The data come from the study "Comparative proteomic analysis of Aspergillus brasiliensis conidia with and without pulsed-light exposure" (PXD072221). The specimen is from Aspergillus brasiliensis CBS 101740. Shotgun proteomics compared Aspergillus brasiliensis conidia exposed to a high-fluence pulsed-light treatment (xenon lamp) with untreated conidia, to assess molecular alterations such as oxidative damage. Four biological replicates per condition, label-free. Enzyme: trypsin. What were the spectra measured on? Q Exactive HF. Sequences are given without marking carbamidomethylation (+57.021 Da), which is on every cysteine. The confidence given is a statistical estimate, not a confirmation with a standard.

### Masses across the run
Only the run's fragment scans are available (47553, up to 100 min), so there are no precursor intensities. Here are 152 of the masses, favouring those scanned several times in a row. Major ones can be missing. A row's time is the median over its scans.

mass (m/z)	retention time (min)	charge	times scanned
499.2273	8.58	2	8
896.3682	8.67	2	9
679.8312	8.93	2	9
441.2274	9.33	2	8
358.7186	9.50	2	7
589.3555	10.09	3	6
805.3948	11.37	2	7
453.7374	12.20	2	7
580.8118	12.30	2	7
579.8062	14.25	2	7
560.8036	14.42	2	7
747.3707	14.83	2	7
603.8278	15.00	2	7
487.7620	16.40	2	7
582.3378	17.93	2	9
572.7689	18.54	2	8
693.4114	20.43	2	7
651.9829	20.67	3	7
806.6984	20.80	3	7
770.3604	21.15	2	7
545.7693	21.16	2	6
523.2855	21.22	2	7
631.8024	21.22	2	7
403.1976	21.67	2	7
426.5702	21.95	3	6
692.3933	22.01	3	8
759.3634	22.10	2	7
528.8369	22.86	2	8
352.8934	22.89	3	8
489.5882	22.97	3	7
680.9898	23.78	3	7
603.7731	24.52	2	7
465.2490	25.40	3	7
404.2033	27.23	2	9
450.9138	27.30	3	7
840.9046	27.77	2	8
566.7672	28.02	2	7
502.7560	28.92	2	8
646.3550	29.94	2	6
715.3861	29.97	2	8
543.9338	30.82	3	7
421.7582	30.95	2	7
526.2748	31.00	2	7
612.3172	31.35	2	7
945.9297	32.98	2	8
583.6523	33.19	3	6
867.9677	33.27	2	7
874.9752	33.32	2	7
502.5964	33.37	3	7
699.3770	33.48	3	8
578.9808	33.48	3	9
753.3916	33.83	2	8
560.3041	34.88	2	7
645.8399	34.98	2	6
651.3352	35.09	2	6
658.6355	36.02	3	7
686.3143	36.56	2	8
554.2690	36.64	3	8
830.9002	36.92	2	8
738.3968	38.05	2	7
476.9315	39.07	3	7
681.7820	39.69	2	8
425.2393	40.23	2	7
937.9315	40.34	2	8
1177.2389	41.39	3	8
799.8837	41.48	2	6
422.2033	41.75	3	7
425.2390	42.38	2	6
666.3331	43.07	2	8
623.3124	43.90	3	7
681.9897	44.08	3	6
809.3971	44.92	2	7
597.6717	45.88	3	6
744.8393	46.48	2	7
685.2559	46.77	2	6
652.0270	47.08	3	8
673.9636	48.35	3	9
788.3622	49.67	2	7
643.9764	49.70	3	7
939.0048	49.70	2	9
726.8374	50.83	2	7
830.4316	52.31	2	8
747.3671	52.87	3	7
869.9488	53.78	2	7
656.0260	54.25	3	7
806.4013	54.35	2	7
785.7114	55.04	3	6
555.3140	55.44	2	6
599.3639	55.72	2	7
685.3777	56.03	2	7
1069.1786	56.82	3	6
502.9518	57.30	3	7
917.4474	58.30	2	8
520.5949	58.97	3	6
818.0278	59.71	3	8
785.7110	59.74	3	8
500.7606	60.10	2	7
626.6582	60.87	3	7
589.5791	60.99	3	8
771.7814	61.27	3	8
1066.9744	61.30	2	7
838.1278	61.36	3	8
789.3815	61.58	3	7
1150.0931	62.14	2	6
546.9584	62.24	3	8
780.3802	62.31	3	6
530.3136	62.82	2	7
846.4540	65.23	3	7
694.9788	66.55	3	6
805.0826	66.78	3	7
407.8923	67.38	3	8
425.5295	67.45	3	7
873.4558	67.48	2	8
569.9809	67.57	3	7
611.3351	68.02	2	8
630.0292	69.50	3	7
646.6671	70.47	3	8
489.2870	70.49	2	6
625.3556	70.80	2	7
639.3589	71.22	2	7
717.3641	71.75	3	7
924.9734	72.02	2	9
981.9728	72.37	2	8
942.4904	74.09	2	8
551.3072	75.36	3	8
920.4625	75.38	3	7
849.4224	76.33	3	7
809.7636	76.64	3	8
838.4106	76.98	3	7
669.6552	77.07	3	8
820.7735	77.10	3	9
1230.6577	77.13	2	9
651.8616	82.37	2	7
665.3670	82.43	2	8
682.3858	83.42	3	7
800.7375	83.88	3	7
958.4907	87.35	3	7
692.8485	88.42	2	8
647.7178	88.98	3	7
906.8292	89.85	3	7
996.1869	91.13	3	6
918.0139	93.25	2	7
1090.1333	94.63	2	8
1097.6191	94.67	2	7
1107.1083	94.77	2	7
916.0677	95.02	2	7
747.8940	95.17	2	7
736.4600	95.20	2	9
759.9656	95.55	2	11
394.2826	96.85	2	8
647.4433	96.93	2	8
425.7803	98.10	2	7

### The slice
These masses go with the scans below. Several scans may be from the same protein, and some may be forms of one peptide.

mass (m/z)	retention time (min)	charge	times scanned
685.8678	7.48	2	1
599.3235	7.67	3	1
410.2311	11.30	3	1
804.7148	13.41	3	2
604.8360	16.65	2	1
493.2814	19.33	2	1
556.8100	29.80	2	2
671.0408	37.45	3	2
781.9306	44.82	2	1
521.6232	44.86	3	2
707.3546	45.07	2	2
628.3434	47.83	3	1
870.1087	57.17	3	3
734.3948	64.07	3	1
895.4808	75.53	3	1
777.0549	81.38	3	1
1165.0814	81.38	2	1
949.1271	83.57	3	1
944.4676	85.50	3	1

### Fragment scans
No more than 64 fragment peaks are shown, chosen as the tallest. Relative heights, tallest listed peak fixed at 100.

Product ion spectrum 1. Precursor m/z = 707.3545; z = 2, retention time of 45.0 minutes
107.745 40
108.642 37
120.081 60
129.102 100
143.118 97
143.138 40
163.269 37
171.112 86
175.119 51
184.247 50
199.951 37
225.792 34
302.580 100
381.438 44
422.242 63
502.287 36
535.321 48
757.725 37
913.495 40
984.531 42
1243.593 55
Explained peaks:
| m/z | ion |
|---|---|
| 422.242 | y3 |
| 535.321 | y4 |
| 913.495 | y7 |
| 984.531 | y8 |
| 1243.593 | y11 |
| 171.112 | b2 |
| 129.102 | y1-H2O |
| 143.118 | a2 |
| 120.081 | F immonium |
Ranked matches:
#1 VAGDSASQYLFQK 0.90
Source protein: fumarate reductase (NADH) (ASPBRDRAFT_43079, A0A1L9UJ02)

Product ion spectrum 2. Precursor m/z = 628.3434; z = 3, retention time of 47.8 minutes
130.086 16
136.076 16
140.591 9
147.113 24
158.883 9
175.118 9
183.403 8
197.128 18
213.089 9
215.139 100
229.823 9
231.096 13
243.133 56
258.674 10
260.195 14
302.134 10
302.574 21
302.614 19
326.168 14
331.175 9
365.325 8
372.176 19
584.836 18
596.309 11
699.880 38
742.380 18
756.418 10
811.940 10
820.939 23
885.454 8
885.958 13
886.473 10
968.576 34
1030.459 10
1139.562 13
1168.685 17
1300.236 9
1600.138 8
Explained peaks:
| m/z | ion |
|---|---|
| 147.113 | y1 |
| 260.195 | y2 |
| 968.576 | y8 |
| 1168.685 | y10 |
| 584.836 | y10²⁺ |
| 699.880 | y12²⁺ |
| 756.418 | y13²⁺ |
| 820.939 | y14²⁺ |
| 885.454 | y15²⁺ |
| 243.133 | b2 |
| 372.176 | b3 |
| 130.086 | y1-NH3 |
| 811.940 | y14-H2O²⁺ |
| 215.139 | a2 |
| 231.096 | internal TE |
| 302.134 | internal TEA |
| 596.309 | internal PDRVQ |
| 885.958 | y15²⁺ isotope |
Ranked matches:
#1 LEELTEAEPDRVQIIK 0.99
Source protein: fumarate reductase (NADH) (ASPBRDRAFT_43079, A0A1L9UJ02)

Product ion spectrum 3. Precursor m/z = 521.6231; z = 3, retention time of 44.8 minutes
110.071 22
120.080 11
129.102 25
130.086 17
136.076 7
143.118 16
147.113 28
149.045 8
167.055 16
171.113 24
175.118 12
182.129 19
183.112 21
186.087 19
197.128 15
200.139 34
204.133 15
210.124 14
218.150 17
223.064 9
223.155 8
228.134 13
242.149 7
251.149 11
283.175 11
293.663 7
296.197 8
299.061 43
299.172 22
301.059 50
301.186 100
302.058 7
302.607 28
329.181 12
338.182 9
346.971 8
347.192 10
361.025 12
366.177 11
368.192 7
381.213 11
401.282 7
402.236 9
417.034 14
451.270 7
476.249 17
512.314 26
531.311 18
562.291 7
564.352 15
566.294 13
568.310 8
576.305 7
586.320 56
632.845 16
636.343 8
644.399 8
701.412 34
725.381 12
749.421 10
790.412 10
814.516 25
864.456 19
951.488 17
Explained peaks:
| m/z | ion |
|---|---|
| 147.113 | y1 |
| 204.133 | y2 |
| 301.186 | y3 |
| 402.236 | y4 |
| 586.320 | y6 |
| 293.663 | y6²⁺ |
| 951.488 | y9 |
| 476.249 | y9²⁺ |
| 576.305 | y11²⁺ |
| 632.845 | y12²⁺ |
| 725.381 | y14²⁺ |
| 171.113 | b2 |
| 299.172 | b3 |
| 749.421 | b7 |
| 129.102 | y1-H2O |
| 130.086 | y1-NH3 |
| 283.175 | y3-H2O |
| 568.310 | y6-H2O |
| 143.118 | a2 |
| 329.181 | internal QIS |
| 338.182 | internal SLH |
| 366.177 | internal HID |
| 110.071 | H immonium |
Ranked matches:
#1 LGQISLHIDPSTPGK 0.99
Source protein: fumarate reductase (NADH) (ASPBRDRAFT_43079, A0A1L9UJ02)

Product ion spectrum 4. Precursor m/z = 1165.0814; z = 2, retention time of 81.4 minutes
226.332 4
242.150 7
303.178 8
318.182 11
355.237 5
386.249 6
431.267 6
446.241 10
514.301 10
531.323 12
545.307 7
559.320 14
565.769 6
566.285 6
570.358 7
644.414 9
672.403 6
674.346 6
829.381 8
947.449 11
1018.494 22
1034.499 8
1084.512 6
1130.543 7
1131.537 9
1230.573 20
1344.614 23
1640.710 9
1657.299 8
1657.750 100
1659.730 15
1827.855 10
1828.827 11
Explained peaks:
| m/z | ion |
|---|---|
| 303.178 | y2 |
| 545.307 | y4 |
| 674.346 | y5 |
| 947.449 | y7 |
| 1018.494 | y8 |
| 1230.573 | y10 |
| 1344.614 | y11 |
| 1657.750 | y14 |
| 829.381 | y14²⁺ |
| 1827.855 | y16 |
| 318.182 | b3 |
| 431.267 | b4 |
| 559.320 | b6 |
| 672.403 | b7 |
| 1640.710 | y14-NH3 |
| 644.414 | a7 |
| 242.150 | internal IQ |
Ranked matches:
#1 FGLLAGLPTDNPDACLEEIQR 0.99
Source protein: 6-methylsalicylate decarboxylase (ASPBRDRAFT_35316, A0A1L9U3N5)

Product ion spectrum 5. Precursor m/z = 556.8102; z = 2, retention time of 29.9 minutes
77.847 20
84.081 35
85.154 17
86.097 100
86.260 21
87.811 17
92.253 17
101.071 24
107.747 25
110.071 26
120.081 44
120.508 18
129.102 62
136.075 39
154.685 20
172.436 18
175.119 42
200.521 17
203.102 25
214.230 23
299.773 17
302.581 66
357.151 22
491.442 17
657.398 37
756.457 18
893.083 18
Explained peaks: nothing assigned
Ranked matches: none found

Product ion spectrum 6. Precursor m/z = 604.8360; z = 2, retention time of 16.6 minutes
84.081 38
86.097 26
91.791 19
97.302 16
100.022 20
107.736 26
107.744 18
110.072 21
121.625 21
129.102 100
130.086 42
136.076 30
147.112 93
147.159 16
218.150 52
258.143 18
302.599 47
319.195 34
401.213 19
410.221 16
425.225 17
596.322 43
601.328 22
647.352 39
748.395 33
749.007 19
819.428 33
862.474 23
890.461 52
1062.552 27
Explained peaks:
| m/z | ion |
|---|---|
| 147.112 | y1 |
| 218.150 | y2 |
| 319.195 | y3 |
| 647.352 | b5 |
| 748.395 | b6 |
| 819.428 | b7 |
| 410.221 | b7²⁺ |
| 890.461 | b8 |
| 1062.552 | b10 |
| 129.102 | y1-H2O |
| 130.086 | y1-NH3 |
| 401.213 | b7-H2O²⁺ |
| 862.474 | a8 |
| 596.322 | precursor-NH3²⁺ |
| 84.081 | K-NH3 immonium |
| 86.097 | L/I immonium |
| 136.076 | Y immonium |
Ranked matches:
#1 RLYVDTAATAK 0.99
Source protein: 6-methylsalicylate decarboxylase (ASPBRDRAFT_35316, A0A1L9U3N5)

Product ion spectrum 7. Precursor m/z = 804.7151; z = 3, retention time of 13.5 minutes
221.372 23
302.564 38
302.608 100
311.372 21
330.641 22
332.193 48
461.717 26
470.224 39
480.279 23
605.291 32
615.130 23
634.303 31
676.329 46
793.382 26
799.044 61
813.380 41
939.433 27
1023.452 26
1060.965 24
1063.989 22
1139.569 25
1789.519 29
Explained peaks:
| m/z | ion |
|---|---|
| 332.193 | y3 |
| 605.291 | y6 |
| 676.329 | y7 |
| 813.380 | y8 |
| 634.303 | b5 |
| 939.433 | b8 |
| 470.224 | b8²⁺ |
| 1139.569 | b10 |
| 461.717 | b8-NH3²⁺ |
| 1060.965 | b21-NH3²⁺ |
| 799.044 | precursor-NH3³⁺ |
Ranked matches:
#1 QHRPDTFGLSSTNGTHATGDGQK 0.90
Source protein: fumarate reductase (NADH) (ASPBRDRAFT_43079, A0A1L9UJ02)

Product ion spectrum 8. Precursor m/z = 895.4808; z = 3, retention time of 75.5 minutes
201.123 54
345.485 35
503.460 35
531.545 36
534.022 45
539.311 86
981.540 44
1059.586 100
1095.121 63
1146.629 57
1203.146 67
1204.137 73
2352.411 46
Explained peaks:
| m/z | ion |
|---|---|
| 539.311 | y10²⁺ |
| 981.540 | y18²⁺ |
| 1059.586 | y20²⁺ |
| 1095.121 | y21²⁺ |
| 1203.146 | y23²⁺ |
| 201.123 | internal LS |
Ranked matches:
#1 YNDTAGVQLQMLSAIPPGPVEGLRR via the M+2 peak 0.55
#2 something else 0.45
Source protein: 6-methylsalicylate decarboxylase (ASPBRDRAFT_35316, A0A1L9U3N5), if the peptide is right

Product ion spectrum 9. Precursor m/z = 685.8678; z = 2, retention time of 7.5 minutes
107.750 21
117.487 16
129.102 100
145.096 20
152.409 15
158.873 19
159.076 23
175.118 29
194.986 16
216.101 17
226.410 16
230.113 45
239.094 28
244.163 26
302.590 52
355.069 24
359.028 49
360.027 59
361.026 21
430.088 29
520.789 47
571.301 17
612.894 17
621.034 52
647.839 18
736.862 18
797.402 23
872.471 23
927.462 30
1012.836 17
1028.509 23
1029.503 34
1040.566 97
Explained peaks:
| m/z | ion |
|---|---|
| 244.163 | y2 |
| 872.471 | y9 |
| 1040.566 | y11 |
| 520.789 | y11²⁺ |
| 571.301 | y12²⁺ |
| 159.076 | b2 |
| 230.113 | b3 |
| 129.102 | y1-H2O |
Ranked matches:
#1 SAATPAGAAETAKPK 0.90
Source protein: fumarate reductase (NADH) (ASPBRDRAFT_43079, A0A1L9UJ02)

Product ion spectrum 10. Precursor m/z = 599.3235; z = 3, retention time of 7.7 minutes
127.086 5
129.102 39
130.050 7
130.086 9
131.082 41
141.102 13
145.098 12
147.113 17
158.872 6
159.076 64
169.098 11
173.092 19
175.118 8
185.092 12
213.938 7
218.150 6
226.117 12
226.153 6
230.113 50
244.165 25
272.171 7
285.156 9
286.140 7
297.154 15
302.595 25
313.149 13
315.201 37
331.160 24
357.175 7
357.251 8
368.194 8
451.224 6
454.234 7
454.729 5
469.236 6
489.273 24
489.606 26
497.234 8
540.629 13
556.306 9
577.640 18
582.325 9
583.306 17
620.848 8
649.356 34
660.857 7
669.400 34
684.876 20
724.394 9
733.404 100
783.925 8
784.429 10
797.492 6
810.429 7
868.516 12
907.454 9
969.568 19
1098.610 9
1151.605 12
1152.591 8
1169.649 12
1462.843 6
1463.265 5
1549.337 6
Against scan 9, this peptide measures about 425.23 Da heavier. Shared peaks include that scan's b2 and b3. Moved by the same mass, divided by the ion's charge: that scan's y2 to 669.400 (y6 here), y11²⁺ to 733.404 (y15²⁺ here), y12²⁺ to 783.925 (y16²⁺ here).
Explained peaks:
| m/z | ion |
|---|---|
| 147.113 | y1 |
| 218.150 | y2 |
| 315.201 | y3 |
| 669.400 | y6 |
| 797.492 | y7 |
| 868.516 | y8 |
| 969.568 | y9 |
| 1098.610 | y10 |
| 1169.649 | y11 |
| 620.848 | y12²⁺ |
| 649.356 | y13²⁺ |
| 684.876 | y14²⁺ |
| 733.404 | y15²⁺ |
| 783.925 | y16²⁺ |
| 159.076 | b2 |
| 230.113 | b3 |
| 331.160 | b4 |
| 129.102 | y1-H2O |
| 130.086 | y1-NH3 |
| 724.394 | y15-H2O²⁺ |
| 810.429 | y17-H2O²⁺ |
| 313.149 | b4-H2O |
| 131.082 | a2 |
| 141.102 | internal PA-CO |
| 145.098 | internal AT-CO |
| 169.098 | internal PA |
| 173.092 | internal AT |
| 226.117 | internal PAG |
| 226.153 | internal KP |
| 297.154 | internal PAGA |
| 368.194 | internal PAGAA |
| 497.234 | internal PAGAAE |
| 784.429 | y16²⁺ isotope |
Ranked matches:
#1 SAATPAGAAETAKPKEPAK 0.99
Source protein: fumarate reductase (NADH) (ASPBRDRAFT_43079, A0A1L9UJ02)

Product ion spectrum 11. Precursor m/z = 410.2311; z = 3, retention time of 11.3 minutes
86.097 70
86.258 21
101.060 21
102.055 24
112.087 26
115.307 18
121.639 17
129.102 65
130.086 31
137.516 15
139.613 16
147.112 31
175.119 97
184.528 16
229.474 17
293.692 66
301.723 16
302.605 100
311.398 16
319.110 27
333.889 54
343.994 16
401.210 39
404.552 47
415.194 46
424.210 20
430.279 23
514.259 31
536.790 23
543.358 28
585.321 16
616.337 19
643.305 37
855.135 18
Explained peaks:
| m/z | ion |
|---|---|
| 175.119 | y1 |
| 293.692 | y5²⁺ |
| 536.790 | y9²⁺ |
| 415.194 | b3 |
| 514.259 | b4 |
| 643.305 | b5 |
| 404.552 | precursor-NH3³⁺ |
| 86.097 | L/I immonium |
| 102.055 | E immonium |
| 112.087 | R-NH3 immonium |
Ranked matches:
#1 REEVEAALRR 0.98
Source protein: 6-methylsalicylate decarboxylase (ASPBRDRAFT_35316, A0A1L9U3N5)

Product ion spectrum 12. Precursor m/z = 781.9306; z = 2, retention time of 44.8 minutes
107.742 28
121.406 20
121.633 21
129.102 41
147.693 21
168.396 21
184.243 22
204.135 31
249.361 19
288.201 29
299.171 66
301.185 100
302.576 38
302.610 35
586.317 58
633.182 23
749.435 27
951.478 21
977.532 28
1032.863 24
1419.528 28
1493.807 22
The same neutral mass as scan 3, at another charge and at about the same time. The peaks in common include that scan's b3, b7, y2, y3, y6 and y9.
Explained peaks:
| m/z | ion |
|---|---|
| 204.135 | y2 |
| 301.185 | y3 |
| 586.317 | y6 |
| 951.478 | y9 |
| 299.171 | b3 |
| 749.435 | b7 |
| 977.532 | b9 |
| 129.102 | y1-H2O |
Ranked matches:
#1 LGQISLHIDPSTPGK 0.90
Source protein: fumarate reductase (NADH) (ASPBRDRAFT_43079, A0A1L9UJ02)

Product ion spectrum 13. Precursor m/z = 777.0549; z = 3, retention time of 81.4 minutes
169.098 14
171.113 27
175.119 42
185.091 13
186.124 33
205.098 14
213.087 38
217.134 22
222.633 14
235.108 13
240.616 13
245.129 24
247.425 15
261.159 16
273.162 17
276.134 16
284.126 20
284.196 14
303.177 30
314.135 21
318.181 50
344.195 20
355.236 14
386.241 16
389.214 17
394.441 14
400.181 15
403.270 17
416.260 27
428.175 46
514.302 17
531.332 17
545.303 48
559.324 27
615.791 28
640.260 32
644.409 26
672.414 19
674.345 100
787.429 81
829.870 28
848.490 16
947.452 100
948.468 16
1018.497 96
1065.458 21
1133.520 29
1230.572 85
The same neutral mass as scan 4, in a different charge state and at about the same time. The peaks in common include that scan's b6, b7, y2, y4, y5, y7, y8 and y10.
Explained peaks:
| m/z | ion |
|---|---|
| 175.119 | y1 |
| 303.177 | y2 |
| 416.260 | y3 |
| 545.303 | y4 |
| 674.345 | y5 |
| 787.429 | y6 |
| 947.452 | y7 |
| 1018.497 | y8 |
| 1133.520 | y9 |
| 1230.572 | y10 |
| 615.791 | y10²⁺ |
| 205.098 | b2 |
| 318.181 | b3 |
| 559.324 | b6 |
| 672.414 | b7 |
| 531.332 | a6 |
| 644.409 | a7 |
| 171.113 | internal GL |
| 185.091 | internal PD-CO |
| 213.087 | internal PD |
| 284.126 | internal PDA |
| 284.196 | internal GLL |
| 314.135 | internal PTD |
| 355.236 | internal GLLA |
| 428.175 | internal PTDN |
| 640.260 | internal PTDNPD |
Ranked matches:
#1 FGLLAGLPTDNPDACLEEIQR 0.99
Source protein: 6-methylsalicylate decarboxylase (ASPBRDRAFT_35316, A0A1L9U3N5)

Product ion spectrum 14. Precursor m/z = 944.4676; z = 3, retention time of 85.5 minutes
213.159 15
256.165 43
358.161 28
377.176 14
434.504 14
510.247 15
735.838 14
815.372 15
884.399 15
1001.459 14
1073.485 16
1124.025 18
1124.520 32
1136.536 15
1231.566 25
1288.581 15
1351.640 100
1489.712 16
Explained peaks:
| m/z | ion |
|---|---|
| 510.247 | y4 |
| 1351.640 | y13 |
| 1073.485 | y19²⁺ |
| 1124.025 | y20²⁺ |
| 256.165 | b3 |
| 213.159 | internal VL |
| 358.161 | internal LDE |
| 1124.520 | y20²⁺ isotope |
Ranked matches:
#1 GVVLDVTNWLDEHPGGANALFNFMGR via the M+2 peak 0.60
#2 something else 0.40
Source protein: fumarate reductase (NADH) (ASPBRDRAFT_43079, A0A1L9UJ02), if the peptide is right

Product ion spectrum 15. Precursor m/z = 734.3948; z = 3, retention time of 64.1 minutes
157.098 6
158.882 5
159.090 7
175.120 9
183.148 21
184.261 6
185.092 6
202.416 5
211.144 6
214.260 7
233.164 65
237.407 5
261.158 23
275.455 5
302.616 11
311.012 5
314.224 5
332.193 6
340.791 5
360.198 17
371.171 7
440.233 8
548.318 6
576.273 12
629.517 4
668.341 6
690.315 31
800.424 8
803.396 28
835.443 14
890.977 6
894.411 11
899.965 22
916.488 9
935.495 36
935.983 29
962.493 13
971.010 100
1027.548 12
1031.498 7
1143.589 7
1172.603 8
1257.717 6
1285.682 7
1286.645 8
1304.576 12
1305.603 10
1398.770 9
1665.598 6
Explained peaks:
| m/z | ion |
|---|---|
| 175.120 | y1 |
| 360.198 | y3 |
| 576.273 | y5 |
| 690.315 | y6 |
| 803.396 | y7 |
| 916.488 | y8 |
| 1143.589 | y11 |
| 835.443 | y16²⁺ |
| 899.965 | y17²⁺ |
| 935.495 | y18²⁺ |
| 971.010 | y19²⁺ |
| 1027.548 | y20²⁺ |
| 261.158 | b2 |
| 332.193 | b3 |
| 1172.603 | b12 |
| 1285.682 | b13 |
| 1398.770 | b14 |
| 890.977 | y17-H2O²⁺ |
| 962.493 | y19-NH3²⁺ |
| 233.164 | a2 |
Ranked matches:
#1 FLAAEALRGEGGLLLNSEGQR 0.99
Source protein: fumarate reductase (NADH) (ASPBRDRAFT_43079, A0A1L9UJ02)

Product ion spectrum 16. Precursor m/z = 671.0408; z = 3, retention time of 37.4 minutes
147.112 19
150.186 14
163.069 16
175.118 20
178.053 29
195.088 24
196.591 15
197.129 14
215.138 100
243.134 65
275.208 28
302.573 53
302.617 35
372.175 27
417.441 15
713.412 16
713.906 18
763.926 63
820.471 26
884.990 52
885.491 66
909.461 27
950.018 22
Compared with scan 2, the neutral mass is about 128.09 Da heavier. The peaks in common include that scan's b2, b3 and y1. Shifted by that mass, divided by the ion's charge: scan 2's y12²⁺ to 763.926 (y13²⁺ here), y13²⁺ to 820.471 (y14²⁺ here), y14²⁺ to 884.990 (y15²⁺ here).
Explained peaks:
| m/z | ion |
|---|---|
| 147.112 | y1 |
| 275.208 | y2 |
| 713.412 | y12²⁺ |
| 763.926 | y13²⁺ |
| 820.471 | y14²⁺ |
| 884.990 | y15²⁺ |
| 243.134 | b2 |
| 372.175 | b3 |
| 215.138 | a2 |
| 885.491 | y15²⁺ isotope |
Ranked matches:
#1 LEELTEAEPDRVQIIKK 0.90
Source protein: fumarate reductase (NADH) (ASPBRDRAFT_43079, A0A1L9UJ02)

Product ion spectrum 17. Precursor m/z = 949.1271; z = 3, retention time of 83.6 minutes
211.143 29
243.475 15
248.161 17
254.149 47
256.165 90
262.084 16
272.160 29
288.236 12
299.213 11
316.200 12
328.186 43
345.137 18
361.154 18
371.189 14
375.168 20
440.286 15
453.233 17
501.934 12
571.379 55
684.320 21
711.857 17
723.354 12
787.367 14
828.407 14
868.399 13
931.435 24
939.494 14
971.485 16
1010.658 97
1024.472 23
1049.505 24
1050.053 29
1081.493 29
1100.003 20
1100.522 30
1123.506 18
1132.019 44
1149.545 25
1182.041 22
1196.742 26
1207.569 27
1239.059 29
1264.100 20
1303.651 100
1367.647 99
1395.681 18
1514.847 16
Explained peaks:
| m/z | ion |
|---|---|
| 971.485 | y8 |
| 1367.647 | y13 |
| 684.320 | y13²⁺ |
| 931.435 | y17²⁺ |
| 1024.472 | y18²⁺ |
| 1081.493 | y19²⁺ |
| 1132.019 | y20²⁺ |
| 1239.059 | y22²⁺ |
| 256.165 | b3 |
| 723.354 | y6-CH4SO |
| 1303.651 | y13-CH4SO |
| 1123.506 | y20-NH3²⁺ |
| 328.186 | internal VLD |
Ranked matches:
#1 GVVLDVTNWLDEHPGGANALFNFM(ox)GR 0.90
Source protein: fumarate reductase (NADH) (ASPBRDRAFT_43079, A0A1L9UJ02)
Probable co-eluting peptide: GTIVM(ox)NLLSDAAQSETWPTLKPLITK [z=3] - y2 248.161, b3 272.160, y5 571.379, y9 1010.658, y10 1196.742

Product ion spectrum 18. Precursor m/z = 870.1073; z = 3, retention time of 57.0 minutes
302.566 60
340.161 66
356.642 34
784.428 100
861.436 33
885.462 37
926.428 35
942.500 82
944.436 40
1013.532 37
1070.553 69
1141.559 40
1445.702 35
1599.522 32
Explained peaks:
| m/z | ion |
|---|---|
| 784.428 | y9 |
| 885.462 | y10 |
| 942.500 | y11 |
| 1013.532 | y12 |
| 1070.553 | y13 |
| 944.436 | b10 |
| 926.428 | b10-H2O |
| 340.161 | internal PGGQ |
Ranked matches:
#1 ISVEWGGSGAPGGQIAAGAGTPAAAAQGAK 0.60
#2 something else 0.40
Source protein: fumarate reductase (NADH) (ASPBRDRAFT_43079, A0A1L9UJ02), if the peptide is right

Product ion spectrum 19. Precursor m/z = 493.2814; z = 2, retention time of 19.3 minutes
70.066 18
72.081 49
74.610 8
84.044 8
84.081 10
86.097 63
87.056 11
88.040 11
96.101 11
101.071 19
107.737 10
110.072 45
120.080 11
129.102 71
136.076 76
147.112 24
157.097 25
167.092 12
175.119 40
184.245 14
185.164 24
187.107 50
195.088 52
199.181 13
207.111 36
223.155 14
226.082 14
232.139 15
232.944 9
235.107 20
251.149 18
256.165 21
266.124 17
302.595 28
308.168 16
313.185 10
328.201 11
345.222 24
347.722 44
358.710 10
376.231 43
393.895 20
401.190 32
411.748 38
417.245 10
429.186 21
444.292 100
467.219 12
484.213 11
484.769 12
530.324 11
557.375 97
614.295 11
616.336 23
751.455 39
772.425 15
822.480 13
Explained peaks:
| m/z | ion |
|---|---|
| 175.119 | y1 |
| 232.139 | y2 |
| 345.222 | y3 |
| 444.292 | y4 |
| 557.375 | y5 |
| 347.722 | y6²⁺ |
| 751.455 | y7 |
| 376.231 | y7²⁺ |
| 822.480 | y8 |
| 411.748 | y8²⁺ |
| 235.107 | b2 |
| 429.186 | b4 |
| 328.201 | y3-NH3 |
| 207.111 | a2 |
| 401.190 | a4 |
| 484.769 | precursor-NH3²⁺ |
| 167.092 | internal GH-CO |
| 195.088 | internal GH |
| 223.155 | internal HI-CO |
| 251.149 | internal HI |
| 266.124 | internal AGH |
| 308.168 | internal GHI |
| 72.081 | V immonium |
| 86.097 | L/I immonium |
| 110.072 | H immonium |
| 136.076 | Y immonium |
Ranked matches:
#1 YAGHIVIGR 0.99
Source protein: fumarate reductase (NADH) (ASPBRDRAFT_43079, A0A1L9UJ02)

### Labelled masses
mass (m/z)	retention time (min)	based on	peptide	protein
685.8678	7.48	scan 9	SAATPAGAAETAKPK	fumarate reductase (NADH) (A0A1L9UJ02)
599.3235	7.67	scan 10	SAATPAGAAETAKPKEPAK	fumarate reductase (NADH) (A0A1L9UJ02)
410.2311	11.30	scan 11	REEVEAALRR	6-methylsalicylate decarboxylase (A0A1L9U3N5)
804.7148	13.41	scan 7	QHRPDTFGLSSTNGTHATGDGQK	fumarate reductase (NADH) (A0A1L9UJ02)
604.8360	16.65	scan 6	RLYVDTAATAK	6-methylsalicylate decarboxylase (A0A1L9U3N5)
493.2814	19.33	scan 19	YAGHIVIGR	fumarate reductase (NADH) (A0A1L9UJ02)
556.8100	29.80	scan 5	not assigned	-
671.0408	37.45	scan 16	LEELTEAEPDRVQIIKK	fumarate reductase (NADH) (A0A1L9UJ02)
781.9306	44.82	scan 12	LGQISLHIDPSTPGK	fumarate reductase (NADH) (A0A1L9UJ02)
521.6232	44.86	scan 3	LGQISLHIDPSTPGK	fumarate reductase (NADH) (A0A1L9UJ02)
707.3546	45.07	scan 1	VAGDSASQYLFQK	fumarate reductase (NADH) (A0A1L9UJ02)
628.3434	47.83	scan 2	LEELTEAEPDRVQIIK	fumarate reductase (NADH) (A0A1L9UJ02)
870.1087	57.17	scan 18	ISVEWGGSGAPGGQIAAGAGTPAAAAQGAK (uncertain)	fumarate reductase (NADH) (A0A1L9UJ02), if the peptide is right
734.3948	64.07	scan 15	FLAAEALRGEGGLLLNSEGQR	fumarate reductase (NADH) (A0A1L9UJ02)
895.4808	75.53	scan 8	YNDTAGVQLQMLSAIPPGPVEGLRR via the M+2 peak (uncertain)	6-methylsalicylate decarboxylase (A0A1L9U3N5), if the peptide is right
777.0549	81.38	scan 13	FGLLAGLPTDNPDACLEEIQR	6-methylsalicylate decarboxylase (A0A1L9U3N5)
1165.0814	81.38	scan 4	FGLLAGLPTDNPDACLEEIQR	6-methylsalicylate decarboxylase (A0A1L9U3N5)
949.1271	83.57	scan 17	GVVLDVTNWLDEHPGGANALFNFM(ox)GR	fumarate reductase (NADH) (A0A1L9UJ02)
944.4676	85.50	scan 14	GVVLDVTNWLDEHPGGANALFNFMGR via the M+2 peak (uncertain)	fumarate reductase (NADH) (A0A1L9UJ02), if the peptide is right

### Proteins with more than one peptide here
- Scans 1, 2, 3, 7, 9, 10, 12, 15, 16, 17 and 19: 10 peptides of fumarate reductase (NADH) (ASPBRDRAFT_43079, A0A1L9UJ02). These scans cover residues 11-27, 77-99, 133-153, 323-335, 348-362, 393-411, 439-464 and 482-490 of its 500 residues. Scans 14 and 18 may belong here too.
- Scans 4, 6, 11 and 13: 3 peptides of 6-methylsalicylate decarboxylase (ASPBRDRAFT_35316, A0A1L9U3N5). These scans cover residues 94-114 and 239-258 of its 335 residues. Scan 8 may belong here too.